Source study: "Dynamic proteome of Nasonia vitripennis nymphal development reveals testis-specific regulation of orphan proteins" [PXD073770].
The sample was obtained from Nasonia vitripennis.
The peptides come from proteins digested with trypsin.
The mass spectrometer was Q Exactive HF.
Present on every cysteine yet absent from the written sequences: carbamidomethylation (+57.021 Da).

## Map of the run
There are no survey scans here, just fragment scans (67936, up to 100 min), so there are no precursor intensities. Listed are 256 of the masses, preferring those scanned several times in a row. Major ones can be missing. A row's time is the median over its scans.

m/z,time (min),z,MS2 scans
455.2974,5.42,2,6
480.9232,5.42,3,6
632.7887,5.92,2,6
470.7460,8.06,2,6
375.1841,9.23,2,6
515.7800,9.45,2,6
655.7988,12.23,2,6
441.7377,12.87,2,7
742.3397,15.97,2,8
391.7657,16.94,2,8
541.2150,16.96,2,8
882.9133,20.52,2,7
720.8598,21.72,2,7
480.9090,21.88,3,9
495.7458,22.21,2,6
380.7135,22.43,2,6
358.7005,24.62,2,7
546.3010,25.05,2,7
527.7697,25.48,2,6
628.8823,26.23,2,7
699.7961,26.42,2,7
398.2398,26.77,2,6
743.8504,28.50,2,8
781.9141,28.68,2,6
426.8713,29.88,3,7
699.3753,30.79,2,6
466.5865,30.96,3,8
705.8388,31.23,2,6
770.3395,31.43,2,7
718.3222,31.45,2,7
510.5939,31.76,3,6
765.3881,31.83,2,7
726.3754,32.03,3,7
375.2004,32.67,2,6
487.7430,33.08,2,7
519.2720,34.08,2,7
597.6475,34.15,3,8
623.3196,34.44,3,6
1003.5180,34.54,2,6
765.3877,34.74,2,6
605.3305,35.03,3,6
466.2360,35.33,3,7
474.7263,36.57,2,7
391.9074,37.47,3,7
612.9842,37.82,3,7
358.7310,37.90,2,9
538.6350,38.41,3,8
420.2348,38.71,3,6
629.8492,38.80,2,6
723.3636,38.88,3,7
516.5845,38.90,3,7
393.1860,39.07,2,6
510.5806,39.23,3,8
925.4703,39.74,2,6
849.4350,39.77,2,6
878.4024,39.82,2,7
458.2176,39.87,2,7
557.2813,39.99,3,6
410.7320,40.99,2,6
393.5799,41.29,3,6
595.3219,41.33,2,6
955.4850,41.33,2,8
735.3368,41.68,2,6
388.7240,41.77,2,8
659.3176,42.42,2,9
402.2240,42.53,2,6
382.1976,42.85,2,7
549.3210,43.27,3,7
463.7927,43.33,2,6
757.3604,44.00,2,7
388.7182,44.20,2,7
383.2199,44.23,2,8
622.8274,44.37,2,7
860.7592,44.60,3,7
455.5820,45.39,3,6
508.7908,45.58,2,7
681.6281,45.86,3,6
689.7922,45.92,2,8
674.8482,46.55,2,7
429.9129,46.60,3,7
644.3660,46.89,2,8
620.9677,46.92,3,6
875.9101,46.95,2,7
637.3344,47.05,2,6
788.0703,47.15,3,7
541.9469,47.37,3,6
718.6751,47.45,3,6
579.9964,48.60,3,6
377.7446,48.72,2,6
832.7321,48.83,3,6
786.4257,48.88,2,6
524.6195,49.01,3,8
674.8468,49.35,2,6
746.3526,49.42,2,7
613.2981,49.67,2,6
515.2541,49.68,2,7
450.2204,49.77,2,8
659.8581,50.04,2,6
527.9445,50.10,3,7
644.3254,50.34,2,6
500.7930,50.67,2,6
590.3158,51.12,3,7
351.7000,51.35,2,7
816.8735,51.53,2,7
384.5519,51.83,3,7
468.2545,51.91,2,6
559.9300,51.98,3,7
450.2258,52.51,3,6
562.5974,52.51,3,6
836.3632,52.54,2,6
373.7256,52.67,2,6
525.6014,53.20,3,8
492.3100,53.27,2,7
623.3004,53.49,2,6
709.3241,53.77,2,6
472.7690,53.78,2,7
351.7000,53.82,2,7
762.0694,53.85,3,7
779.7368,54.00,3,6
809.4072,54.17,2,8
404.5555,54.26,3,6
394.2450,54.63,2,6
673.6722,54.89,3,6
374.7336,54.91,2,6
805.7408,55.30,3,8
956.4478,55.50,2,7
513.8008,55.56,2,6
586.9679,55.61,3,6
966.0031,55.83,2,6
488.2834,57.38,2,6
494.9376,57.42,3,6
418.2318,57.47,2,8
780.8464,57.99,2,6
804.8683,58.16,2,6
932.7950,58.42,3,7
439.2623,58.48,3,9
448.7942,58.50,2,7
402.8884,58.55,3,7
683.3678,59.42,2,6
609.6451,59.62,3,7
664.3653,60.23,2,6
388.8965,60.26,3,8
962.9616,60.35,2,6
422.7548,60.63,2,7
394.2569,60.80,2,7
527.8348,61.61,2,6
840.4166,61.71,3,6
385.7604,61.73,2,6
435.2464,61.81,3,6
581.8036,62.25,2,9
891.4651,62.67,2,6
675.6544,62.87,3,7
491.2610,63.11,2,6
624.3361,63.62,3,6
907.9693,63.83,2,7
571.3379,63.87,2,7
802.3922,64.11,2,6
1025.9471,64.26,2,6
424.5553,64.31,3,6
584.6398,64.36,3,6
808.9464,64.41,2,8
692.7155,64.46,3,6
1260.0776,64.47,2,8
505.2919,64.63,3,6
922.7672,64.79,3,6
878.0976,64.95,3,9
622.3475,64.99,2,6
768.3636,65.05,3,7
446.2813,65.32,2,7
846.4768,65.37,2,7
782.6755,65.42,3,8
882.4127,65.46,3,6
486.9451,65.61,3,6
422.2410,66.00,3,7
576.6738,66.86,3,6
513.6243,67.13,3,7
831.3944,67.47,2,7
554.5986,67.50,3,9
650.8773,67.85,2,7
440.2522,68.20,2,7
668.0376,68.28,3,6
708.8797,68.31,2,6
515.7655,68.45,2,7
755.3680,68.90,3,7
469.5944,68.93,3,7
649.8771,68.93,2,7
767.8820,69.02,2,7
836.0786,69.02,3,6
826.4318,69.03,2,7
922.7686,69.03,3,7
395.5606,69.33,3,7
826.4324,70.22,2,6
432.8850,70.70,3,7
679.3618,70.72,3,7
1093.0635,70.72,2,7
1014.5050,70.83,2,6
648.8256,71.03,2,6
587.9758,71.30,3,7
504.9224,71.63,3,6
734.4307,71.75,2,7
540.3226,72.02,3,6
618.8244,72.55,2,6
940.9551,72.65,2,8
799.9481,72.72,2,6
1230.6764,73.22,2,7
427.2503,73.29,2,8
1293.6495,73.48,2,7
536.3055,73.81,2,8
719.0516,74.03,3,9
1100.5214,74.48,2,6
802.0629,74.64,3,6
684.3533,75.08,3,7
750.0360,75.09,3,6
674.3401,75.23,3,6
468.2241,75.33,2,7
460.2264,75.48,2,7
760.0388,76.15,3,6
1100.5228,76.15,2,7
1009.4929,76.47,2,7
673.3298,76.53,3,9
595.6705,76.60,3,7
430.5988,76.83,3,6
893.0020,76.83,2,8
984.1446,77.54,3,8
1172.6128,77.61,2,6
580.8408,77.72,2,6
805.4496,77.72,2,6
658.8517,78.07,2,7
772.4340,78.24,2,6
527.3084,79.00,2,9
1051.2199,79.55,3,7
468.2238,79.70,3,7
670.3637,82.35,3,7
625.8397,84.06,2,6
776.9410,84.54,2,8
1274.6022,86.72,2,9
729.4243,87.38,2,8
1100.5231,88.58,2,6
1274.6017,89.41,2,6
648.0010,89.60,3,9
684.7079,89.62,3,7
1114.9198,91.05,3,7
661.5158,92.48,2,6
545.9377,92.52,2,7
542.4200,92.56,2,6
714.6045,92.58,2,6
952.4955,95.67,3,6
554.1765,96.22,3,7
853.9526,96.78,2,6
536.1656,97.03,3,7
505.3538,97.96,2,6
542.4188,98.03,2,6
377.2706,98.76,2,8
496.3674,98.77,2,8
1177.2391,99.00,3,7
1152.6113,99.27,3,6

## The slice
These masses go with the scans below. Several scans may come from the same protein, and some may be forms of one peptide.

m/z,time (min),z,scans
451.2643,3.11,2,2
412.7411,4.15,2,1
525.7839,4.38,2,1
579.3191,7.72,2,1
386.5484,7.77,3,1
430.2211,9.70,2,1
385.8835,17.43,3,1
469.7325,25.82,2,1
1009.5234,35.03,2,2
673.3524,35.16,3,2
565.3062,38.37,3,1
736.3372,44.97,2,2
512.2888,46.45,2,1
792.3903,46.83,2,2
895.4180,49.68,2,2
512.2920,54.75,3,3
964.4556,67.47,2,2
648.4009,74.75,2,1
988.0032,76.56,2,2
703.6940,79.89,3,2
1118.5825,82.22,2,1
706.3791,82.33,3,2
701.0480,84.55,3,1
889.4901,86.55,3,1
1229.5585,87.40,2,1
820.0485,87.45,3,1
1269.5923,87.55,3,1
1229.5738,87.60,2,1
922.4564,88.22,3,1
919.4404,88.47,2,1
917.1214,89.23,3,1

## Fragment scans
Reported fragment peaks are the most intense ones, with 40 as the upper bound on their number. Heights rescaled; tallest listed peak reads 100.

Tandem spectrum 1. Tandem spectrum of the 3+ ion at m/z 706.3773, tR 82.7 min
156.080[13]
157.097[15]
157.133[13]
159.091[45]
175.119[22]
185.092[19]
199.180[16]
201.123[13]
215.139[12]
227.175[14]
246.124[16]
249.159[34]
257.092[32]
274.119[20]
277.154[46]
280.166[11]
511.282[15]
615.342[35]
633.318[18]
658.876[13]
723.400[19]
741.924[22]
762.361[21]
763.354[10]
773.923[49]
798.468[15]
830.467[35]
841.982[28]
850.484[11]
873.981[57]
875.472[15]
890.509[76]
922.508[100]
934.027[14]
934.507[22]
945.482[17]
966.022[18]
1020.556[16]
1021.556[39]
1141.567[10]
Match: WSPSLTELLRPTFPGM(ox)LR
Certainty: 90%
Source protein: UDP-glucose:glycoprotein glucosyltransferase (A0A7M7ITY8)
Fragment ions: 159.091 (imm W); 175.119 (y1); 246.124 (a2); 274.119 (b2); 615.342 (y16³⁺); 658.876 (y11²⁺); 723.400 (y12²⁺); 741.924 (y13-CH4SO²⁺); 773.923 (y13²⁺); 798.468 (y14-CH4SO²⁺); 830.467 (y14²⁺); 841.982 (y15-CH4SO²⁺); 873.981 (y15²⁺); 890.509 (y16-CH4SO²⁺); 922.508 (y16²⁺); 934.027 (y17-CH4SO²⁺); 966.022 (y17²⁺)

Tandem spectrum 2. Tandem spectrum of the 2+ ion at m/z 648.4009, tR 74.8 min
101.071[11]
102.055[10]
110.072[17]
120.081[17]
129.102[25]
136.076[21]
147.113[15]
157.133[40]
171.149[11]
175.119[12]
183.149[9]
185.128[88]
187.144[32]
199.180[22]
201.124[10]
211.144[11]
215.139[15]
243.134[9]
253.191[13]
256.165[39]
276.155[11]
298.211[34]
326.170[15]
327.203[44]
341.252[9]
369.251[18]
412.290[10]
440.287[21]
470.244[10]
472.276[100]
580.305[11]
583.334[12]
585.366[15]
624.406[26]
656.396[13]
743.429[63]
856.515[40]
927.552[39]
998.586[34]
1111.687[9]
Match: IALAAISALPVEK
Certainty: 99%
Source protein: UDP-glucose:glycoprotein glucosyltransferase (A0A7M7ITY8)
Fragment ions: 102.055 (imm E); 129.102 (y1-H2O); 147.113 (y1); 157.133 (a2); 183.149 (int(LP-CO)); 185.128 (b2); 201.124 (int(IS)); 211.144 (int(LP)); 256.165 (int(ALA)); 276.155 (y2); 298.211 (b3); 326.170 (int(PVE)); 327.203 (int(ALAA)); 341.252 (a4); 369.251 (b4); 412.290 (a5); 440.287 (b5); 472.276 (y4); 585.366 (y5); 656.396 (y6); 743.429 (y7); 856.515 (y8); 927.552 (y9); 998.586 (y10)

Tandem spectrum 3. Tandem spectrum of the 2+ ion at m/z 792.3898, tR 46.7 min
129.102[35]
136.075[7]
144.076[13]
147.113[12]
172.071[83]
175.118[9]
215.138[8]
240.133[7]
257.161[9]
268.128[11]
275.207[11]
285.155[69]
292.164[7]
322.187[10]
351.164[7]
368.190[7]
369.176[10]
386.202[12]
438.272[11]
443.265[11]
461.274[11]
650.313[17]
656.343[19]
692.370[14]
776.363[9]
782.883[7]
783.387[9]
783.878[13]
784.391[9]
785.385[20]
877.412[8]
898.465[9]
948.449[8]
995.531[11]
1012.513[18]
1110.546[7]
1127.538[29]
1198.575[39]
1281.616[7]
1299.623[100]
Match: NGITADNIESMYKK
Certainty: 99%
Source protein: Large ribosomal subunit protein uL18 (A0A7M7GB40)
Fragment ions: 129.102 (y1-H2O); 136.075 (imm Y); 144.076 (a2); 147.113 (y1); 172.071 (b2); 215.138 (int(IT)); 257.161 (a3); 268.128 (b3-NH3); 275.207 (y2); 285.155 (b3); 292.164 (int(YK)); 368.190 (b4-H2O); 369.176 (b4-NH3); 386.202 (b4); 438.272 (y3); 650.313 (y11²⁺); 656.343 (y5); 783.387 (prec-H2O²⁺); 783.878 (prec-NH3²⁺); 785.385 (y6); 898.465 (y7); 1012.513 (y8); 1127.538 (y9); 1198.575 (y10); 1281.616 (y11-H2O); 1299.623 (y11)

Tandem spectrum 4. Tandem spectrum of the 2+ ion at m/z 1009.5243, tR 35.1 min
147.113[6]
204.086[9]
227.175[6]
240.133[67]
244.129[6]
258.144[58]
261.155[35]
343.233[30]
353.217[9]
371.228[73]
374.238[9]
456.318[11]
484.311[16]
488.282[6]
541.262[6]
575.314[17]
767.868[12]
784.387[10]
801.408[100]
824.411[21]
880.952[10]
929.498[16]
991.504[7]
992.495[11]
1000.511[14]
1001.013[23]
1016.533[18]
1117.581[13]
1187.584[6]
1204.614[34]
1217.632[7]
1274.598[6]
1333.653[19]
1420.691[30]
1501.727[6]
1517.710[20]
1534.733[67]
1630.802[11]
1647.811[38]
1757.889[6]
Match: GSLIINSESTSKPESNINK
Certainty: 99%
Source protein: UDP-glucose:glycoprotein glucosyltransferase (A0A7M7ITY8)
Fragment ions: 147.113 (y1); 227.175 (int(LI)); 240.133 (b3-H2O); 244.129 (y2-NH3); 258.144 (b3); 261.155 (y2); 343.233 (a4); 353.217 (b4-H2O); 371.228 (b4); 374.238 (y3); 456.318 (a5); 484.311 (b5); 488.282 (y4); 541.262 (int(PESNI)); 575.314 (y5); 767.868 (y14²⁺); 784.387 (y7-NH3); 801.408 (y7); 824.411 (y15²⁺); 880.952 (y16²⁺); 929.498 (y8); 1000.511 (prec-H2O²⁺); 1001.013 (prec-NH3²⁺); 1016.533 (y9); 1117.581 (y10); 1187.584 (y11-NH3); 1204.614 (y11); 1217.632 (b12); 1333.653 (y12); 1420.691 (y13); 1517.710 (y14-NH3); 1534.733 (y14); 1647.811 (y15); 1757.889 (b17)

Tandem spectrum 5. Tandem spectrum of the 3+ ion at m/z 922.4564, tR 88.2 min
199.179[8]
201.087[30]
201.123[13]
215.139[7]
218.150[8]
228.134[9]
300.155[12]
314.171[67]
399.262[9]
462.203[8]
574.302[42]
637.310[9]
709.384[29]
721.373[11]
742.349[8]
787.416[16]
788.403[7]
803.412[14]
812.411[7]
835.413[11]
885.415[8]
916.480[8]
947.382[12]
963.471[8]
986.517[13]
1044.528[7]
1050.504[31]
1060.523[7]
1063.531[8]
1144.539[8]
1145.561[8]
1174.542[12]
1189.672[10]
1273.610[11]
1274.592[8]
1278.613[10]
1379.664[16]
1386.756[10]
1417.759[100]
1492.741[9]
Match: IM(ox)NSPTSEAINVLTDISQNFPMQAK
Certainty: 90%
Source protein: UDP-glucose:glycoprotein glucosyltransferase (A0A7M7ITY8)
Fragment ions: 201.123 (y2-NH3); 218.150 (y2); 314.171 (int(EAI)); 462.203 (b4); 574.302 (y5); 721.373 (y6); 835.413 (y7); 963.471 (y8); 1044.528 (y19-H2O²⁺); 1050.504 (y9); 1174.542 (b11); 1273.610 (b12); 1278.613 (y11); 1379.664 (y12); 1492.741 (y13)

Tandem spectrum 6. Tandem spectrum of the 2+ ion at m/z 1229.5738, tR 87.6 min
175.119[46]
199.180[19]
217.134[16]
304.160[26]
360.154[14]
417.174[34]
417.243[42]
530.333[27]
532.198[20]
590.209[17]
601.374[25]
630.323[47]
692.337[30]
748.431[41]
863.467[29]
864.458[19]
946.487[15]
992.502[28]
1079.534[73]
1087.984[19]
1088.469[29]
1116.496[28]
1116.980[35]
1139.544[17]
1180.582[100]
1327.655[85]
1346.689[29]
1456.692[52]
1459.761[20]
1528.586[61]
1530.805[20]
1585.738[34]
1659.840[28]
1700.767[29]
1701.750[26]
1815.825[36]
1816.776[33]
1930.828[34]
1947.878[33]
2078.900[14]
Match: ILGPFDDDEEFTSEDFALLER
Certainty: 99%
Source protein: UDP-glucose:glycoprotein glucosyltransferase (A0A7M7ITY8)
Fragment ions: 175.119 (y1); 199.180 (a2); 304.160 (y2); 360.154 (int(PFD)); 417.174 (int(GPFD)); 417.243 (y3); 530.333 (y4); 590.209 (int(PFDDD)); 601.374 (y5); 748.431 (y6); 863.467 (y7); 992.502 (y8); 1079.534 (y9); 1087.984 (y18²⁺); 1116.496 (y19²⁺); 1180.582 (y10); 1327.655 (y11); 1456.692 (y12); 1585.738 (y13); 1700.767 (y14); 1815.825 (y15); 1930.828 (y16)

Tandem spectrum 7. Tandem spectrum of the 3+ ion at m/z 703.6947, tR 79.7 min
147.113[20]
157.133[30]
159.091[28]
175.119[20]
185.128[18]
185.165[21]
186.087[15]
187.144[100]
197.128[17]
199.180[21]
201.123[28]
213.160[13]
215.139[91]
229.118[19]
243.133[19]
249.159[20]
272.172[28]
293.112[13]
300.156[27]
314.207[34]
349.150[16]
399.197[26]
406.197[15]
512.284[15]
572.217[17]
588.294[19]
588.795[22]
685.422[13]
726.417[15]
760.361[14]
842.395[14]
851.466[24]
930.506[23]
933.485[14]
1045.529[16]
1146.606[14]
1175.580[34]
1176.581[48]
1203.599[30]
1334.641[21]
Match: TLVLYGQMGTDGFTLLHDK
Certainty: 99%
Source protein: UDP-glucose:glycoprotein glucosyltransferase (A0A7M7ITY8)
Fragment ions: 147.113 (y1); 185.165 (int(LV-CO)); 186.087 (int(GQ)); 187.144 (a2); 197.128 (b2-H2O); 213.160 (int(LV)); 215.139 (b2); 314.207 (b3); 349.150 (int(YGQ)); 399.197 (y3); 512.284 (y4); 726.417 (y6); 760.361 (y14²⁺); 930.506 (y8); 1045.529 (y9); 1203.599 (y11); 1334.641 (y12)

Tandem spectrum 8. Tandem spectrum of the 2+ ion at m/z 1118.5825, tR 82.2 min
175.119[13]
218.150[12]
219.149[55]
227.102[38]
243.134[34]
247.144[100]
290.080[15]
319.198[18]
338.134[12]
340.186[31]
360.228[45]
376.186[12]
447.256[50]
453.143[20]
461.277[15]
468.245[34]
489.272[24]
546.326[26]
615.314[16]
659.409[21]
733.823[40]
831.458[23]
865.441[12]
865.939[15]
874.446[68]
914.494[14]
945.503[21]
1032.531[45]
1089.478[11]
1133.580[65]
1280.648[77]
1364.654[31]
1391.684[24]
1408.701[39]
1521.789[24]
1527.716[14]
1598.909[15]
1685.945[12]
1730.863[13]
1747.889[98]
Match: FVLEPELQFTSNGDIVGATAK
Certainty: 99%
Source protein: UDP-glucose:glycoprotein glucosyltransferase (A0A7M7ITY8)
Fragment ions: 218.150 (y2); 219.149 (a2); 227.102 (int(EP)); 243.134 (int(LE)); 247.144 (b2); 319.198 (y3); 340.186 (int(LEP)); 360.228 (b3); 447.256 (y5); 461.277 (a4); 468.245 (int(PELQ)); 489.272 (b4); 546.326 (y6); 615.314 (int(PELQF)); 659.409 (y7); 831.458 (y9); 865.441 (y17-H2O²⁺); 865.939 (y17-NH3²⁺); 874.446 (y17²⁺); 945.503 (y10); 1032.531 (y11); 1133.580 (y12); 1280.648 (y13); 1391.684 (y14-NH3); 1408.701 (y14); 1521.789 (y15); 1730.863 (y17-NH3); 1747.889 (y17)

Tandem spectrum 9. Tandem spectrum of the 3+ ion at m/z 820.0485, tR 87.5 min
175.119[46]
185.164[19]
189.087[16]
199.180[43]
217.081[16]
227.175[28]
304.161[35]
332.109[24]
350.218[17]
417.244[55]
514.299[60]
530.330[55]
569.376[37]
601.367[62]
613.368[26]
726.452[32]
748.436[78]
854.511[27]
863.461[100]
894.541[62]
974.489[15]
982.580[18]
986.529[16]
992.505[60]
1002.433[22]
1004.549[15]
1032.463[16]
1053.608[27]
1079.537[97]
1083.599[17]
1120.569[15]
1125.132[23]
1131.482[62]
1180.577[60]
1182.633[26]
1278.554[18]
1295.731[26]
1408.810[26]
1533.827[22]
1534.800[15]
Same neutral mass as scan 6, at another charge and at about the same time. The peaks in common include that scan's y3, y4, y5, y6, y7, y8, y9 and y10.
Match: ILGPFDDDEEFTSEDFALLER
Certainty: 99%
Source protein: UDP-glucose:glycoprotein glucosyltransferase (A0A7M7ITY8)
Fragment ions: 175.119 (y1); 189.087 (int(TS)); 199.180 (a2); 217.081 (int(SE)); 227.175 (b2); 304.161 (y2); 332.109 (int(SED)); 417.244 (y3); 530.330 (y4); 601.367 (y5); 748.436 (y6); 863.461 (y7); 974.489 (y8-H2O); 992.505 (y8); 1002.433 (b9); 1079.537 (y9); 1131.482 (b10); 1180.577 (y10); 1278.554 (b11)

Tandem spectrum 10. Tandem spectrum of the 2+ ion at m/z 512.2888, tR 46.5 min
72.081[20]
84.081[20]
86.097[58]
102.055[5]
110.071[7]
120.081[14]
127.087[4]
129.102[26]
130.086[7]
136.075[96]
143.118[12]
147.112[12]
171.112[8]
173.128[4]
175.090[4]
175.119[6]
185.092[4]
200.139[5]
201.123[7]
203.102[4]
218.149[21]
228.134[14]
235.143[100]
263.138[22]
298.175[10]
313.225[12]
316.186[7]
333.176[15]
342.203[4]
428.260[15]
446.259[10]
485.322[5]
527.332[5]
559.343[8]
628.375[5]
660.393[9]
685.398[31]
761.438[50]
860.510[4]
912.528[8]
Match: YVTTLIDAK
Certainty: 99%
Source protein: UDP-glucose:glycoprotein glucosyltransferase (A0A7M7ITY8)
Fragment ions: 72.081 (imm V); 84.081 (imm K-NH3); 86.097 (imm L/I); 129.102 (y1-H2O); 130.086 (y1-NH3); 136.075 (imm Y); 147.112 (y1); 185.092 (int(TT-H2O)); 200.139 (y2-H2O); 201.123 (y2-NH3); 203.102 (int(TT)); 218.149 (y2); 235.143 (a2); 263.138 (b2); 298.175 (int(TTL-H2O)); 316.186 (int(TTL)); 333.176 (y3); 342.203 (int(LID)); 446.259 (y4); 559.343 (y5); 660.393 (y6); 761.438 (y7); 860.510 (y8)

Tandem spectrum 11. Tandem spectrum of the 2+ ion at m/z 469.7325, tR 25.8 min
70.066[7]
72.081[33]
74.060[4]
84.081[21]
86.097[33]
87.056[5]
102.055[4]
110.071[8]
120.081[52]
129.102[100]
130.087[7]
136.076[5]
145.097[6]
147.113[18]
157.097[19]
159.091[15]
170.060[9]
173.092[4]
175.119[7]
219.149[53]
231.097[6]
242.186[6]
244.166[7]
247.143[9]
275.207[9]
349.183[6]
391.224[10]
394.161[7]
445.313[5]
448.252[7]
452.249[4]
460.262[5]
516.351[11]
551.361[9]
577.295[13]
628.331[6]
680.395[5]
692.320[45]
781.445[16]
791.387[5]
Match: FVDEVSSR
Certainty: 99%
Source protein: UDP-glucose:glycoprotein glucosyltransferase (A0A7M7ITY8)
Fragment ions: 72.081 (imm V); 102.055 (imm E); 120.081 (imm F); 175.119 (y1); 219.149 (a2); 247.143 (b2); 349.183 (y3); 448.252 (y4); 577.295 (y5); 692.320 (y6); 791.387 (y7)

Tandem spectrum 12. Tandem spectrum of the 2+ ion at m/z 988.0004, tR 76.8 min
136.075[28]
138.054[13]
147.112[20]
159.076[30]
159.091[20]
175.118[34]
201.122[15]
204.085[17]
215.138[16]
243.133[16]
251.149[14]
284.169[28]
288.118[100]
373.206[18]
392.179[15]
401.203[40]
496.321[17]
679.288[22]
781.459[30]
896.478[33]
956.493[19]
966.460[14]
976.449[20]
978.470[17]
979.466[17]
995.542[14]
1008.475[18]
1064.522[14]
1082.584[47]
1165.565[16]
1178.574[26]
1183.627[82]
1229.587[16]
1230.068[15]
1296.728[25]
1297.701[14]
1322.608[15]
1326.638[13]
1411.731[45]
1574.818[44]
Match: SAEIYDITSVDGLDVIHK
Certainty: 99%
Source protein: UDP-glucose:glycoprotein glucosyltransferase (A0A7M7ITY8)
Fragment ions: 136.075 (imm Y); 147.112 (y1); 159.076 (b2); 215.138 (int(IT)); 243.133 (int(EI)); 251.149 (int(IH)); 284.169 (y2); 288.118 (b3); 373.206 (a4); 392.179 (int(IYD)); 401.203 (b4); 496.321 (y4); 679.288 (b6); 781.459 (y7); 896.478 (y8); 995.542 (y9); 1082.584 (y10); 1183.627 (y11); 1296.728 (y12); 1411.731 (y13); 1574.818 (y14)

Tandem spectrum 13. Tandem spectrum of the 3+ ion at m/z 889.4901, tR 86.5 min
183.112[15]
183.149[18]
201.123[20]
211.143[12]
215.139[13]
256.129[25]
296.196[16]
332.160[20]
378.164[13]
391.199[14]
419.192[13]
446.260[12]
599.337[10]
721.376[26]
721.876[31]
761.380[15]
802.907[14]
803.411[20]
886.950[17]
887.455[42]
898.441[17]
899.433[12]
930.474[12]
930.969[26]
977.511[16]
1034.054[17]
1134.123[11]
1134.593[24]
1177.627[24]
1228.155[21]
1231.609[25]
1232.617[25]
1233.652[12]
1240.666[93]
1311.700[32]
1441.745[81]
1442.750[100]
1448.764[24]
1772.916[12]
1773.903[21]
Match: LPTSSLLTQYIHAPENWLVEVVR with an M+1 precursor
Certainty: 90%
Source protein: UDP-glucose:glycoprotein glucosyltransferase (A0A7M7ITY8)
Fragment ions: 183.149 (a2); 211.143 (b2); 599.337 (b6); 977.511 (y16²⁺); 1034.054 (y17²⁺); 1177.627 (y20²⁺); 1228.155 (y21²⁺); 1240.666 (y10); 1311.700 (y11); 1448.764 (y12)

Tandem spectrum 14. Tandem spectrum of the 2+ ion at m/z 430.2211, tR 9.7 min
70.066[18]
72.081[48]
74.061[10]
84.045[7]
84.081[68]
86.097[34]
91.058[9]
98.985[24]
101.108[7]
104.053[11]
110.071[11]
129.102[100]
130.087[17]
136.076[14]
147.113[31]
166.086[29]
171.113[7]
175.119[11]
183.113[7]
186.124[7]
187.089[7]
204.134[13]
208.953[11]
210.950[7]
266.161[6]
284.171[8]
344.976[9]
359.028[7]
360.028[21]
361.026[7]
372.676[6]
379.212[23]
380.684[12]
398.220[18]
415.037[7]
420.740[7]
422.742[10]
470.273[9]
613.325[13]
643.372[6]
Match: VM(ox)ESLHK
Certainty: 99%
Source protein: UDP-glucose:glycoprotein glucosyltransferase (A0A7M7ITY8)
Fragment ions: 72.081 (imm V); 84.045 (imm E-H2O); 84.081 (imm K-NH3); 86.097 (imm L/I); 101.108 (imm K); 104.053 (imm M); 110.071 (imm H); 129.102 (y1-H2O); 130.087 (y1-NH3); 147.113 (y1); 183.113 (b2-CH4SO); 266.161 (y2-H2O); 284.171 (y2); 380.684 (y6²⁺); 398.220 (prec-CH4SO²⁺); 613.325 (y5)

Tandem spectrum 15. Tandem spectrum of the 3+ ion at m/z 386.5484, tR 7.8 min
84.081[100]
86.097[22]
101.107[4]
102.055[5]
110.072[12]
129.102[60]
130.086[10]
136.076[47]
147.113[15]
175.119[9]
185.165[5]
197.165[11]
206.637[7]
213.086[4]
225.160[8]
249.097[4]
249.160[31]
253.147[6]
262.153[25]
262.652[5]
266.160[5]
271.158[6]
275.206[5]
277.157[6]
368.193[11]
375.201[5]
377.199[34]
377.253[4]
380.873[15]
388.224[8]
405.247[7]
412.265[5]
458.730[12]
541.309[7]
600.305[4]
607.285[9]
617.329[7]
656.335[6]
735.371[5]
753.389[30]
Match: KLYPDEHKK
Certainty: 99%
Source protein: UDP-glucose:glycoprotein glucosyltransferase (A0A7M7ITY8)
Fragment ions: 84.081 (imm K-NH3); 86.097 (imm L/I); 101.107 (a1); 102.055 (imm E); 110.072 (imm H); 129.102 (y1-H2O); 130.086 (y1-NH3); 136.076 (imm Y); 147.113 (y1); 206.637 (y3²⁺); 213.086 (int(PD)); 225.160 (b2-NH3); 249.160 (int(LY-CO)); 262.153 (y4-H2O²⁺); 266.160 (int(HK)); 271.158 (y4²⁺); 275.206 (y2); 277.157 (int(LY)); 368.193 (y6-H2O²⁺); 377.199 (y6²⁺); 377.253 (a3); 380.873 (prec-NH3³⁺); 388.224 (b3-NH3); 405.247 (b3); 412.265 (y3); 458.730 (y7²⁺); 541.309 (y4); 600.305 (b5-NH3); 607.285 (int(PDEHK)); 617.329 (b5); 656.335 (y5); 735.371 (y6-H2O); 753.389 (y6)

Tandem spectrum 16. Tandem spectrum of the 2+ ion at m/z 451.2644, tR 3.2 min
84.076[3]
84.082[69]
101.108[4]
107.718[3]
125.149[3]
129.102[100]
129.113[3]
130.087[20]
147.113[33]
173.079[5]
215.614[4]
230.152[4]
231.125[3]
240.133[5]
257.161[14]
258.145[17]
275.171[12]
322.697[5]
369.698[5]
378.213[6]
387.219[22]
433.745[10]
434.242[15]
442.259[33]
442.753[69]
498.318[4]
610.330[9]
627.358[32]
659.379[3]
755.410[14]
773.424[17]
Match: KNRVEQK
Certainty: 99%
Source protein: Large ribosomal subunit protein uL18 (A0A7M7GB40)
Fragment ions: 84.082 (imm K-NH3); 101.108 (a1); 129.102 (y1-H2O); 129.113 (imm R); 130.087 (y1-NH3); 147.113 (y1); 257.161 (y2-H2O); 258.145 (y2-NH3); 275.171 (y2); 369.698 (b6-NH3²⁺); 378.213 (b6²⁺); 387.219 (y6²⁺); 442.259 (prec-H2O²⁺); 442.753 (prec-NH3²⁺); 498.318 (b4); 610.330 (b5-NH3); 627.358 (b5); 659.379 (y5); 755.410 (b6); 773.424 (y6)

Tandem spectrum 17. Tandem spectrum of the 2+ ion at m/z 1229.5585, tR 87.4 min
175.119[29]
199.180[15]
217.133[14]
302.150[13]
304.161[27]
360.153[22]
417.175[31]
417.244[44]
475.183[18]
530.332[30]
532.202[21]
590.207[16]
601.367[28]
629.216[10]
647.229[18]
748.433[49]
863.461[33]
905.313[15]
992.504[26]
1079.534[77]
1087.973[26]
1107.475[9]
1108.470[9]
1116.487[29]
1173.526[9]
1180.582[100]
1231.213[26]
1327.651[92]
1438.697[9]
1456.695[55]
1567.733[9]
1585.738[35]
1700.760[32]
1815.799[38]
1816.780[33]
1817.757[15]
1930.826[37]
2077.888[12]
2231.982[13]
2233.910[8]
The same neutral mass as scan 9, at another charge and at about the same time. Shared peaks include that scan's y3, y4, y5, y6, y7, y8, y9 and y10.
Match: ILGPFDDDEEFTSEDFALLER
Certainty: 90%
Source protein: UDP-glucose:glycoprotein glucosyltransferase (A0A7M7ITY8)
Fragment ions: 175.119 (y1); 199.180 (a2); 302.150 (int(GPF)); 304.161 (y2); 360.153 (int(PFD)); 417.175 (int(GPFD)); 417.244 (y3); 475.183 (int(PFDD)); 530.332 (y4); 590.207 (int(PFDDD)); 601.367 (y5); 748.433 (y6); 863.461 (y7); 992.504 (y8); 1079.534 (y9); 1087.973 (y18²⁺); 1107.475 (y19-H2O²⁺); 1116.487 (y19²⁺); 1180.582 (y10); 1327.651 (y11); 1438.697 (y12-H2O); 1456.695 (y12); 1567.733 (y13-H2O); 1585.738 (y13); 1700.760 (y14); 1815.799 (y15); 1930.826 (y16); 2077.888 (y17); 2231.982 (y19)

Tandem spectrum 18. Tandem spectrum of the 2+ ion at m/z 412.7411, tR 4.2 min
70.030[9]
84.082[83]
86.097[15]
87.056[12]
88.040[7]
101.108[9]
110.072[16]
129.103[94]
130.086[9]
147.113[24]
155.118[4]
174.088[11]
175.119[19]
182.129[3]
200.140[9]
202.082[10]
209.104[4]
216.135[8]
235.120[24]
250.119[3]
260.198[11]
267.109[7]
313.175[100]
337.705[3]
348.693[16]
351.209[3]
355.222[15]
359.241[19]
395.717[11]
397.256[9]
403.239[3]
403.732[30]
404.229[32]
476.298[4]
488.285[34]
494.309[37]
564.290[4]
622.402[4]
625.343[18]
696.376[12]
Match: KAHEAIR
Certainty: 99%
Source protein: Large ribosomal subunit protein uL18 (A0A7M7GB40)
Fragment ions: 84.082 (imm K-NH3); 86.097 (imm L/I); 101.108 (a1); 110.072 (imm H); 175.119 (y1); 182.129 (b2-H2O); 200.140 (b2); 209.104 (int(AH)); 267.109 (int(HE)); 313.175 (y5²⁺); 348.693 (y6²⁺); 359.241 (y3); 403.732 (prec-H2O²⁺); 404.229 (prec-NH3²⁺); 488.285 (y4); 625.343 (y5); 696.376 (y6)
Likely co-fragmented peptide: NSKPHIK (2+, m/z 412.24): 147.113 (y1); 202.082 (b2); 260.198 (y2); 397.256 (y3); 494.309 (y4); 564.290 (b5); 622.402 (y5)

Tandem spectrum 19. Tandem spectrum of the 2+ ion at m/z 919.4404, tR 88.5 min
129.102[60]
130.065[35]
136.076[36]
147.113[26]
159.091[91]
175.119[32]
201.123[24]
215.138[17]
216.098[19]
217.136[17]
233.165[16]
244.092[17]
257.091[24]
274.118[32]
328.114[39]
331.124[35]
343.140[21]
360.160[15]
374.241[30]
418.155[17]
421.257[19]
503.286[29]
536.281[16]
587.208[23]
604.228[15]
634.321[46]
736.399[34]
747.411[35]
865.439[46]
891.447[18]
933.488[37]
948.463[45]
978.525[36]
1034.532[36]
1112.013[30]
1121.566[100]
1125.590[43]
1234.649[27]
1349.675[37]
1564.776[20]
Match: WSSQDISTWLMENLK
Certainty: 99%
Source protein: UDP-glucose:glycoprotein glucosyltransferase (A0A7M7ITY8)
Fragment ions: 129.102 (y1-H2O); 147.113 (y1); 159.091 (imm W); 201.123 (int(IS)); 216.098 (int(SQ)); 244.092 (int(QD)); 274.118 (b2); 331.124 (int(SQD)); 343.140 (b3-H2O); 374.241 (y3); 418.155 (int(SSQD)); 503.286 (y4); 587.208 (b5-NH3); 604.228 (b5); 634.321 (y5); 747.411 (y6); 933.488 (y7); 1034.532 (y8); 1121.566 (y9); 1234.649 (y10); 1349.675 (y11); 1564.776 (y13)

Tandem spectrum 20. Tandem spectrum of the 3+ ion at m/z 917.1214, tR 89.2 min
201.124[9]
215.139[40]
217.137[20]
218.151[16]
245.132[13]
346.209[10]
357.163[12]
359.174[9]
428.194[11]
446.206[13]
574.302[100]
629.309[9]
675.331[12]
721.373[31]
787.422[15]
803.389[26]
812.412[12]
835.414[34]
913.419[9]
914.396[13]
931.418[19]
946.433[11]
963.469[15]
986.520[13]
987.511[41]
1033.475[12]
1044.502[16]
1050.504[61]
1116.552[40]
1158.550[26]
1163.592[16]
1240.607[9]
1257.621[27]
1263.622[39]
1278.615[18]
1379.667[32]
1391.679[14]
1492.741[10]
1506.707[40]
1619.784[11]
Relative to scan 5, this peptide measures about 16.01 Da lighter. Shared peaks include scan 5's y5, y6, y7, y8, y9, y11, y12 and y13. Shifted by that mass: scan 5's b4 to 446.206, b11 to 1158.550, b12 to 1257.621.
Match: IMNSPTSEAINVLTDISQNFPMQAK
Certainty: 99%
Source protein: UDP-glucose:glycoprotein glucosyltransferase (A0A7M7ITY8)
Fragment ions: 201.124 (y2-NH3); 215.139 (int(LT)); 217.137 (a2); 218.151 (y2); 245.132 (b2); 346.209 (y3); 359.174 (b3); 428.194 (b4-H2O); 446.206 (b4); 574.302 (y5); 721.373 (y6); 835.414 (y7); 913.419 (b9-H2O); 914.396 (b9-NH3); 931.418 (b9); 946.433 (y8-NH3); 963.469 (y8); 1033.475 (y9-NH3); 1044.502 (b10); 1050.504 (y9); 1158.550 (b11); 1163.592 (y10); 1257.621 (b12); 1278.615 (y11); 1379.667 (y12); 1492.741 (y13)

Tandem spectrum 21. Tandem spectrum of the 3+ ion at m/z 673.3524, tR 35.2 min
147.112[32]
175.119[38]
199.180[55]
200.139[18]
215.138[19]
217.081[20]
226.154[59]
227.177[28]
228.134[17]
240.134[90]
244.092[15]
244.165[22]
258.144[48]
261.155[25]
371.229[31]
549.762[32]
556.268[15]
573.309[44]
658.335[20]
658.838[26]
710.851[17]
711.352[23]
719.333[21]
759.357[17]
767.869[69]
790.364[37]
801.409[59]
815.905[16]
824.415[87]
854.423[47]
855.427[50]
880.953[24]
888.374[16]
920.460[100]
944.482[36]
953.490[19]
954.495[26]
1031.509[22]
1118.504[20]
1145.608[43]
Same neutral mass as scan 4, at another charge and at about the same time. Shared peaks include scan 4's b3, b4, y1, y2, y7, y14²⁺, y15²⁺ and y16²⁺.
Match: GSLIINSESTSKPESNINK
Certainty: 90%
Source protein: UDP-glucose:glycoprotein glucosyltransferase (A0A7M7ITY8)
Fragment ions: 147.112 (y1); 240.134 (b3-H2O); 258.144 (b3); 261.155 (y2); 371.229 (b4); 710.851 (y13²⁺); 711.352 (y13²⁺ M+1); 759.357 (y14-NH3²⁺); 767.869 (y14²⁺); 801.409 (y7); 815.905 (y15-NH3²⁺); 824.415 (y15²⁺); 880.953 (y16²⁺)

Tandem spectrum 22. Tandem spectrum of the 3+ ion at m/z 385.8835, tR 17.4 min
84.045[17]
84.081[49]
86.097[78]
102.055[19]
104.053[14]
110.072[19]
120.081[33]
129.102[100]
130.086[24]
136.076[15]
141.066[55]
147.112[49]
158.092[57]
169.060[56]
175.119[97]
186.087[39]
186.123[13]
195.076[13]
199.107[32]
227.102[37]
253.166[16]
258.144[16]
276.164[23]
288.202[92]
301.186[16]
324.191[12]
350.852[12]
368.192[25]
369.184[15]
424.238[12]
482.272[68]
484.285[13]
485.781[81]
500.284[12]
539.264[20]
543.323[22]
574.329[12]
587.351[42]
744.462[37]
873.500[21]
Match: ANPELQKVEK
Certainty: 90%
Source protein: Large ribosomal subunit protein uL18 (A0A7M7GB40)
Fragment ions: 84.045 (imm E-H2O); 84.081 (imm K-NH3); 86.097 (imm L/I); 102.055 (imm E); 129.102 (y1-H2O); 130.086 (y1-NH3); 147.112 (y1); 158.092 (a2); 169.060 (b2-NH3); 186.087 (b2); 258.144 (y2-H2O); 324.191 (y8³⁺); 485.781 (y8²⁺); 744.462 (y6); 873.500 (y7)

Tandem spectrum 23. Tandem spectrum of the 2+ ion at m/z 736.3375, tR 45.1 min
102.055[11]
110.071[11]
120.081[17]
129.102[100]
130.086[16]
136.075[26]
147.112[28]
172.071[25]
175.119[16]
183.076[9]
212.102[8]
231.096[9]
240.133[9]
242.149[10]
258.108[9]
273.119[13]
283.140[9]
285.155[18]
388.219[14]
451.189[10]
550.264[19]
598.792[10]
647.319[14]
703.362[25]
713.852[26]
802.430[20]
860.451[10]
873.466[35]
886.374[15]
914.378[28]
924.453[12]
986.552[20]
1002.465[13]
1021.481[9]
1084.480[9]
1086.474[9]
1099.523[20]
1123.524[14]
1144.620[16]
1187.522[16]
Against scan 3, this peptide measures about 112.10 Da lighter. The peaks in common include that scan's b2, b3 and y1. Shifted by that mass: scan 3's y10 to 1086.474 (y9 here), y11 to 1187.522 (y10 here).
Match: NGITADNIESM(ox)YK
Certainty: 90%
Source protein: Large ribosomal subunit protein uL18 (A0A7M7GB40)
Fragment ions: 102.055 (imm E); 129.102 (y1-H2O); 130.086 (y1-NH3); 136.075 (imm Y); 147.112 (y1); 172.071 (b2); 285.155 (b3); 1086.474 (y9); 1123.524 (y10-CH4SO); 1187.522 (y10)
Likely co-fragmented peptide: EAGAGTLAVSVEGPSK (2+, m/z 736.88): 258.108 (b3); 388.219 (y4); 703.362 (y7); 802.430 (y8); 873.466 (y9); 986.552 (y10); 1144.620 (y12)

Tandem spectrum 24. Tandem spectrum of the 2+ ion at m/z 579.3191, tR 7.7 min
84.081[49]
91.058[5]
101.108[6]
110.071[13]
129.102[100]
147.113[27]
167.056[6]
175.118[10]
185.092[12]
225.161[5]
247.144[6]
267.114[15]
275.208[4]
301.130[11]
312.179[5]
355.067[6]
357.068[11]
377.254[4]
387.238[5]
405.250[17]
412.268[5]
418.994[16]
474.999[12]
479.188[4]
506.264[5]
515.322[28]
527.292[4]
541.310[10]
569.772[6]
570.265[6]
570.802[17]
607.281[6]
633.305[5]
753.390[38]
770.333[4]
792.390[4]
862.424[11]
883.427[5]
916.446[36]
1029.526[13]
The same neutral mass as scan 15, at another charge and at about the same time. The peaks in common include scan 15's b3, y1, y2, y3, y4 and y6.
Match: KLYPDEHKK
Certainty: 99%
Source protein: UDP-glucose:glycoprotein glucosyltransferase (A0A7M7ITY8)
Fragment ions: 84.081 (imm K-NH3); 101.108 (a1); 110.071 (imm H); 129.102 (y1-H2O); 147.113 (y1); 225.161 (b2-NH3); 275.208 (y2); 377.254 (a3); 387.238 (b3-H2O); 405.250 (b3); 412.268 (y3); 479.188 (int(PDEH)); 506.264 (b8²⁺); 541.310 (y4); 570.802 (prec-NH3²⁺); 607.281 (int(PDEHK)); 753.390 (y6); 883.427 (b7); 916.446 (y7); 1029.526 (y8)

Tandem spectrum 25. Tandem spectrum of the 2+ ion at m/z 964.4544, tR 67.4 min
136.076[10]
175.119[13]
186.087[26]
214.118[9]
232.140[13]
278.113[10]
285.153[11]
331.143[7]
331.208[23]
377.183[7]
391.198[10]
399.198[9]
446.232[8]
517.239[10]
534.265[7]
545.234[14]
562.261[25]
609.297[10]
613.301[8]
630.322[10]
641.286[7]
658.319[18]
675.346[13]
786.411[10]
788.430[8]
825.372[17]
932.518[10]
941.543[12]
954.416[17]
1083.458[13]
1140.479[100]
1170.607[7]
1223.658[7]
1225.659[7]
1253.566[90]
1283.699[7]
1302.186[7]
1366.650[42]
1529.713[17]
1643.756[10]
Match: ANVNYILGEESEYDVGR
Certainty: 99%
Source protein: UDP-glucose:glycoprotein glucosyltransferase (A0A7M7ITY8)
Fragment ions: 136.076 (imm Y); 175.119 (y1); 186.087 (b2); 214.118 (int(NV)); 232.140 (y2); 278.113 (int(NY)); 285.153 (b3); 331.208 (y3); 377.183 (int(VNY)); 391.198 (int(NYI)); 399.198 (b4); 446.232 (y4); 534.265 (a5); 545.234 (b5-NH3); 562.261 (b5); 609.297 (y5); 658.319 (b6-NH3); 675.346 (b6); 788.430 (b7); 825.372 (y7); 954.416 (y8); 1083.458 (y9); 1140.479 (y10); 1253.566 (y11); 1366.650 (y12); 1529.713 (y13); 1643.756 (y14)

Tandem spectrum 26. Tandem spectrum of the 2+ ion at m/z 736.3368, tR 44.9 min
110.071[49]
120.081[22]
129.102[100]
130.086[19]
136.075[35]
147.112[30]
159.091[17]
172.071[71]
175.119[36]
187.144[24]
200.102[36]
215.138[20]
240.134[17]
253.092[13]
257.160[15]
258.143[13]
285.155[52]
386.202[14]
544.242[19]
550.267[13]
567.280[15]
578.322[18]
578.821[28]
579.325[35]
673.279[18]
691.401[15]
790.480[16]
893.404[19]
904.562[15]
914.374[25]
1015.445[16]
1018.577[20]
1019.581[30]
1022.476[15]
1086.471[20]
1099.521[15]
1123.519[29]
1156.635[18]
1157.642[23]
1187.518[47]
Same precursor as scan 23 and at about the same time. Recurring here: scan 23's b2, b3, y1, y9 and y10.
Match: NGITADNIESM(ox)YK
Certainty: 99%
Source protein: Large ribosomal subunit protein uL18 (A0A7M7GB40)
Fragment ions: 129.102 (y1-H2O); 130.086 (y1-NH3); 136.075 (imm Y); 147.112 (y1); 172.071 (b2); 257.160 (a3); 285.155 (b3); 386.202 (b4); 544.242 (y4); 673.279 (y5); 1015.445 (y8); 1022.476 (y9-CH4SO); 1086.471 (y9); 1123.519 (y10-CH4SO); 1187.518 (y10)

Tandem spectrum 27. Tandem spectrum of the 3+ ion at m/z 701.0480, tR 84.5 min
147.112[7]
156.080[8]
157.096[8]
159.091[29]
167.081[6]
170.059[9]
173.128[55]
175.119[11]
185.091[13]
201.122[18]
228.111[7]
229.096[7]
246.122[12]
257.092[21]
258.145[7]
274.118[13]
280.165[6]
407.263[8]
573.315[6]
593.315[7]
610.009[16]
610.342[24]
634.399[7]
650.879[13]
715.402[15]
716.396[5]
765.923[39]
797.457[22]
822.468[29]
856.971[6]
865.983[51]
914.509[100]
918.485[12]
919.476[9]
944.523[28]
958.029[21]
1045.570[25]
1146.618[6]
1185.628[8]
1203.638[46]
Relative to scan 1, this peptide measures about 15.99 Da lighter. Shared peaks include that scan's b2 and y1. Moved by the same mass, divided by the ion's charge: that scan's y11²⁺ to 650.879, y12²⁺ to 715.402, y13²⁺ to 765.923, y14²⁺ to 822.468, y15²⁺ to 865.983.
Match: WSPSLTELLRPTFPGMLR
Certainty: 99%
Source protein: UDP-glucose:glycoprotein glucosyltransferase (A0A7M7ITY8)
Fragment ions: 157.096 (int(SP-CO)); 159.091 (imm W); 167.081 (int(SP-H2O)); 173.128 (int(SL-CO)); 175.119 (y1); 185.091 (int(SP)); 201.122 (int(SL)); 246.122 (a2); 274.118 (b2); 573.315 (y5); 610.009 (y16³⁺); 610.342 (y16³⁺ M+1); 650.879 (y11²⁺); 715.402 (y12²⁺); 765.923 (y13²⁺); 822.468 (y14²⁺); 856.971 (y15-H2O²⁺); 865.983 (y15²⁺); 914.509 (y16²⁺); 918.485 (y8); 958.029 (y17²⁺)

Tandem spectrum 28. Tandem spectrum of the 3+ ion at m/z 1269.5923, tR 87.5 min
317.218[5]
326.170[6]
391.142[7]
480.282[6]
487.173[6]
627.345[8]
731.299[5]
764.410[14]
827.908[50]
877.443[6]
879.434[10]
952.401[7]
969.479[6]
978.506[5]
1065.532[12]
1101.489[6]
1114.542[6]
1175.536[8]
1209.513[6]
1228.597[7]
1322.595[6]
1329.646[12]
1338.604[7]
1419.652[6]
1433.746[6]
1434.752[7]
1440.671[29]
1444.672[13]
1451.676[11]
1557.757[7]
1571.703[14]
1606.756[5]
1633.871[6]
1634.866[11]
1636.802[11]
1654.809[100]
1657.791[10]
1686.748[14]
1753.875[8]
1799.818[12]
Match: FTCSVDEIQELMNQEDLVPIDTYSVDHFYLGK with an M+1 precursor
Certainty: 40%
Lower-ranked matches: FTCSVDEIQELMN(deam)QEDLVPIDTYSVDHFYLGK, 35%; FTCSVDEIQELMNQ(deam)EDLVPIDTYSVDHFYLGK, 5%; another sequence or form, 20%
Source protein: UDP-glucose:glycoprotein glucosyltransferase (A0A7M7ITY8)
Fragment ions (best match): 317.218 (y3); 326.170 (int(PID)); 391.142 (b3-H2O); 480.282 (y4); 627.345 (y5); 764.410 (y6); 827.908 (y14²⁺); 877.443 (y15²⁺); 879.434 (y7); 952.401 (b8); 978.506 (y8); 1065.532 (y9); 1209.513 (b10); 1228.597 (y10); 1322.595 (b11); 1329.646 (y11); 1444.672 (y12); 1557.757 (y13); 1636.802 (y14-H2O); 1654.809 (y14); 1753.875 (y15)

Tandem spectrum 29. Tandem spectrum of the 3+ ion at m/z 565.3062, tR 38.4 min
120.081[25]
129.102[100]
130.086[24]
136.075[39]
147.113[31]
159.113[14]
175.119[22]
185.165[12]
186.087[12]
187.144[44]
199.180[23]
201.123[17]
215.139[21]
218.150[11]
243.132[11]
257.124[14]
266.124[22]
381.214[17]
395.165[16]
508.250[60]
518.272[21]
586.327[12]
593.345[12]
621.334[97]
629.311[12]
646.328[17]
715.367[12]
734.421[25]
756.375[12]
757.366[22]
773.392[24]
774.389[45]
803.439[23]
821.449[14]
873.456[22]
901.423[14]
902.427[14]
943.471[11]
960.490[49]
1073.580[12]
Match: HQELLISVQQHYAK
Certainty: 99%
Source protein: UDP-glucose:glycoprotein glucosyltransferase (A0A7M7ITY8)
Fragment ions: 129.102 (y1-H2O); 130.086 (y1-NH3); 136.075 (imm Y); 147.113 (y1); 201.123 (y2-NH3); 215.139 (int(EL-CO)); 218.150 (y2); 243.132 (int(EL)); 257.124 (int(QQ)); 266.124 (b2); 381.214 (y3); 395.165 (b3); 508.250 (b4); 518.272 (y4); 621.334 (b5); 646.328 (y5); 734.421 (b6); 757.366 (y6-NH3); 774.389 (y6); 803.439 (b7-H2O); 821.449 (b7); 873.456 (y7); 960.490 (y8); 1073.580 (y9)

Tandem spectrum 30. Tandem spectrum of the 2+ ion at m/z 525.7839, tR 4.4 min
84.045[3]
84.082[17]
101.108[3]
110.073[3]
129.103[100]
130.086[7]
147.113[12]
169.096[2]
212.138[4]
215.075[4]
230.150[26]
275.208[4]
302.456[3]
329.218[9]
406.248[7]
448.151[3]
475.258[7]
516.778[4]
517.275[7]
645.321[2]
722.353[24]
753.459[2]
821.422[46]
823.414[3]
Match: TKVSNDMKK
Certainty: 99%
Source protein: UDP-glucose:glycoprotein glucosyltransferase (A0A7M7ITY8)
Fragment ions: 84.082 (imm K-NH3); 101.108 (imm K); 129.103 (y1-H2O); 130.086 (y1-NH3); 147.113 (y1); 212.138 (b2-H2O); 230.150 (b2); 275.208 (y2); 329.218 (b3); 406.248 (y3); 448.151 (int(SNDM)); 475.258 (y8²⁺); 516.778 (prec-H2O²⁺); 517.275 (prec-NH3²⁺); 645.321 (b6); 722.353 (y6); 821.422 (y7)

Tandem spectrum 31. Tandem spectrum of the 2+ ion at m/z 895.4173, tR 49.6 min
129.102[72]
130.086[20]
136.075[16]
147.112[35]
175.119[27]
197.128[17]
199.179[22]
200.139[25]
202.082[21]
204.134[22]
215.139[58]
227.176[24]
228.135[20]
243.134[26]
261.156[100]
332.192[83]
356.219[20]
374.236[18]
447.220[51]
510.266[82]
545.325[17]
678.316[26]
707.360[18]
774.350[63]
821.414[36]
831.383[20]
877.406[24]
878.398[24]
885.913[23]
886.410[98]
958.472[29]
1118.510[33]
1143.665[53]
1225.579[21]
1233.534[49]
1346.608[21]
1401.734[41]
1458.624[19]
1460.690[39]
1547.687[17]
Match: EISNLDCHNFIDAGGK
Certainty: 90%
Source protein: UDP-glucose:glycoprotein glucosyltransferase (A0A7M7ITY8)
Fragment ions: 129.102 (y1-H2O); 130.086 (y1-NH3); 147.112 (y1); 200.139 (int(NL-CO)); 202.082 (int(SN)); 204.134 (y2); 215.139 (a2); 228.135 (int(NL)); 243.134 (b2); 261.156 (y3); 332.192 (y4); 447.220 (y5); 774.350 (y14²⁺); 821.414 (y8); 886.410 (prec-H2O²⁺); 958.472 (y9); 1118.510 (y10); 1233.534 (y11); 1346.608 (y12); 1458.624 (b12); 1547.687 (y14)

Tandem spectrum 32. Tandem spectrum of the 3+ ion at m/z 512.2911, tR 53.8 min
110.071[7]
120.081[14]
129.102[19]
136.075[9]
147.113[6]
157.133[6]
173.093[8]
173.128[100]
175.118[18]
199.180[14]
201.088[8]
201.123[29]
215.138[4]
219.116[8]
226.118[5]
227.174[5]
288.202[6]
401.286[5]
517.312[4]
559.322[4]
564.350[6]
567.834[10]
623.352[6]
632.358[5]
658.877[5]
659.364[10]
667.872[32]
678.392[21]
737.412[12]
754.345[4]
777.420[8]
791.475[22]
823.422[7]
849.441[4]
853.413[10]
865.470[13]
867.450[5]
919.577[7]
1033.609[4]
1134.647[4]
Match: SLAETNKLNYILR
Certainty: 99%
Source protein: UDP-glucose:glycoprotein glucosyltransferase (A0A7M7ITY8)
Fragment ions: 136.075 (imm Y); 173.093 (int(AE-CO)); 173.128 (a2); 175.118 (y1); 199.180 (int(IL-CO)); 201.088 (int(AE)); 201.123 (b2); 227.174 (int(IL)); 288.202 (y2); 401.286 (y3); 517.312 (y8²⁺); 559.322 (y9-NH3²⁺); 564.350 (y4); 567.834 (y9²⁺); 623.352 (y10-H2O²⁺); 632.358 (y10²⁺); 659.364 (y11-NH3²⁺); 667.872 (y11²⁺); 678.392 (y5); 791.475 (y6); 919.577 (y7); 1033.609 (y8)

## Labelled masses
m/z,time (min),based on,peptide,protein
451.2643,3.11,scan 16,KNRVEQK,Large ribosomal subunit protein uL18 (A0A7M7GB40)
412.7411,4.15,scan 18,KAHEAIR,Large ribosomal subunit protein uL18 (A0A7M7GB40)
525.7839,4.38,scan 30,TKVSNDMKK,UDP-glucose:glycoprotein glucosyltransferase (A0A7M7ITY8)
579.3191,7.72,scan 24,KLYPDEHKK,UDP-glucose:glycoprotein glucosyltransferase (A0A7M7ITY8)
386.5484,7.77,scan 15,KLYPDEHKK,UDP-glucose:glycoprotein glucosyltransferase (A0A7M7ITY8)
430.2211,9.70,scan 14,VM(ox)ESLHK,UDP-glucose:glycoprotein glucosyltransferase (A0A7M7ITY8)
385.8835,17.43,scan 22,ANPELQKVEK,Large ribosomal subunit protein uL18 (A0A7M7GB40)
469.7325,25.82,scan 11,FVDEVSSR,UDP-glucose:glycoprotein glucosyltransferase (A0A7M7ITY8)
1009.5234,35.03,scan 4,GSLIINSESTSKPESNINK,UDP-glucose:glycoprotein glucosyltransferase (A0A7M7ITY8)
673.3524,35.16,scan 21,GSLIINSESTSKPESNINK,UDP-glucose:glycoprotein glucosyltransferase (A0A7M7ITY8)
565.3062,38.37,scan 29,HQELLISVQQHYAK,UDP-glucose:glycoprotein glucosyltransferase (A0A7M7ITY8)
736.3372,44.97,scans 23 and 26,NGITADNIESM(ox)YK,Large ribosomal subunit protein uL18 (A0A7M7GB40)
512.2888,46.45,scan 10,YVTTLIDAK,UDP-glucose:glycoprotein glucosyltransferase (A0A7M7ITY8)
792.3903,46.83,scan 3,NGITADNIESMYKK,Large ribosomal subunit protein uL18 (A0A7M7GB40)
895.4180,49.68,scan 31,EISNLDCHNFIDAGGK,UDP-glucose:glycoprotein glucosyltransferase (A0A7M7ITY8)
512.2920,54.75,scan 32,SLAETNKLNYILR,UDP-glucose:glycoprotein glucosyltransferase (A0A7M7ITY8)
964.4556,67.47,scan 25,ANVNYILGEESEYDVGR,UDP-glucose:glycoprotein glucosyltransferase (A0A7M7ITY8)
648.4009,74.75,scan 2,IALAAISALPVEK,UDP-glucose:glycoprotein glucosyltransferase (A0A7M7ITY8)
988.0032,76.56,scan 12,SAEIYDITSVDGLDVIHK,UDP-glucose:glycoprotein glucosyltransferase (A0A7M7ITY8)
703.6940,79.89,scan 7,TLVLYGQMGTDGFTLLHDK,UDP-glucose:glycoprotein glucosyltransferase (A0A7M7ITY8)
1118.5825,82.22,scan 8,FVLEPELQFTSNGDIVGATAK,UDP-glucose:glycoprotein glucosyltransferase (A0A7M7ITY8)
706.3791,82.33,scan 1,WSPSLTELLRPTFPGM(ox)LR,UDP-glucose:glycoprotein glucosyltransferase (A0A7M7ITY8)
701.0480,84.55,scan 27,WSPSLTELLRPTFPGMLR,UDP-glucose:glycoprotein glucosyltransferase (A0A7M7ITY8)
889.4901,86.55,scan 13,LPTSSLLTQYIHAPENWLVEVVR with an M+1 precursor,UDP-glucose:glycoprotein glucosyltransferase (A0A7M7ITY8)
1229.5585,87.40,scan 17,ILGPFDDDEEFTSEDFALLER,UDP-glucose:glycoprotein glucosyltransferase (A0A7M7ITY8)
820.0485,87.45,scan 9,ILGPFDDDEEFTSEDFALLER,UDP-glucose:glycoprotein glucosyltransferase (A0A7M7ITY8)
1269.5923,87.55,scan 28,FTCSVDEIQELMNQEDLVPIDTYSVDHFYLGK with an M+1 precursor (modification uncertain),UDP-glucose:glycoprotein glucosyltransferase (A0A7M7ITY8)
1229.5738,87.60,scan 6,ILGPFDDDEEFTSEDFALLER,UDP-glucose:glycoprotein glucosyltransferase (A0A7M7ITY8)
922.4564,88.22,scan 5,IM(ox)NSPTSEAINVLTDISQNFPMQAK,UDP-glucose:glycoprotein glucosyltransferase (A0A7M7ITY8)
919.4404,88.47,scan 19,WSSQDISTWLMENLK,UDP-glucose:glycoprotein glucosyltransferase (A0A7M7ITY8)
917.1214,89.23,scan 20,IMNSPTSEAINVLTDISQNFPMQAK,UDP-glucose:glycoprotein glucosyltransferase (A0A7M7ITY8)

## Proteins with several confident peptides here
- Scans 1, 2, 4, 5, 6, 7, 8, 9, 10, 11, 12, 13, 14, 15, 17, 19, 20, 21, 24, 25, 27, 28, 29, 30, 31 and 32: 20 peptides of UDP-glucose:glycoprotein glucosyltransferase (A0A7M7ITY8). These scans cover residues 26-34, 59-66, 123-170, 176-194, 197-209, 271-279, 313-337, 342-350, 399-405, 454-471, 580-596, 703-717, 763-794, 829-842, 860-880, 1008-1028, 1032-1054 and 1140-1157 of its 1519 residues.
- Scans 3, 16, 18, 22, 23 and 26: 5 peptides of Large ribosomal subunit protein uL18 (A0A7M7GB40). These scans cover residues 229-258 and 278-284 of its 297 residues.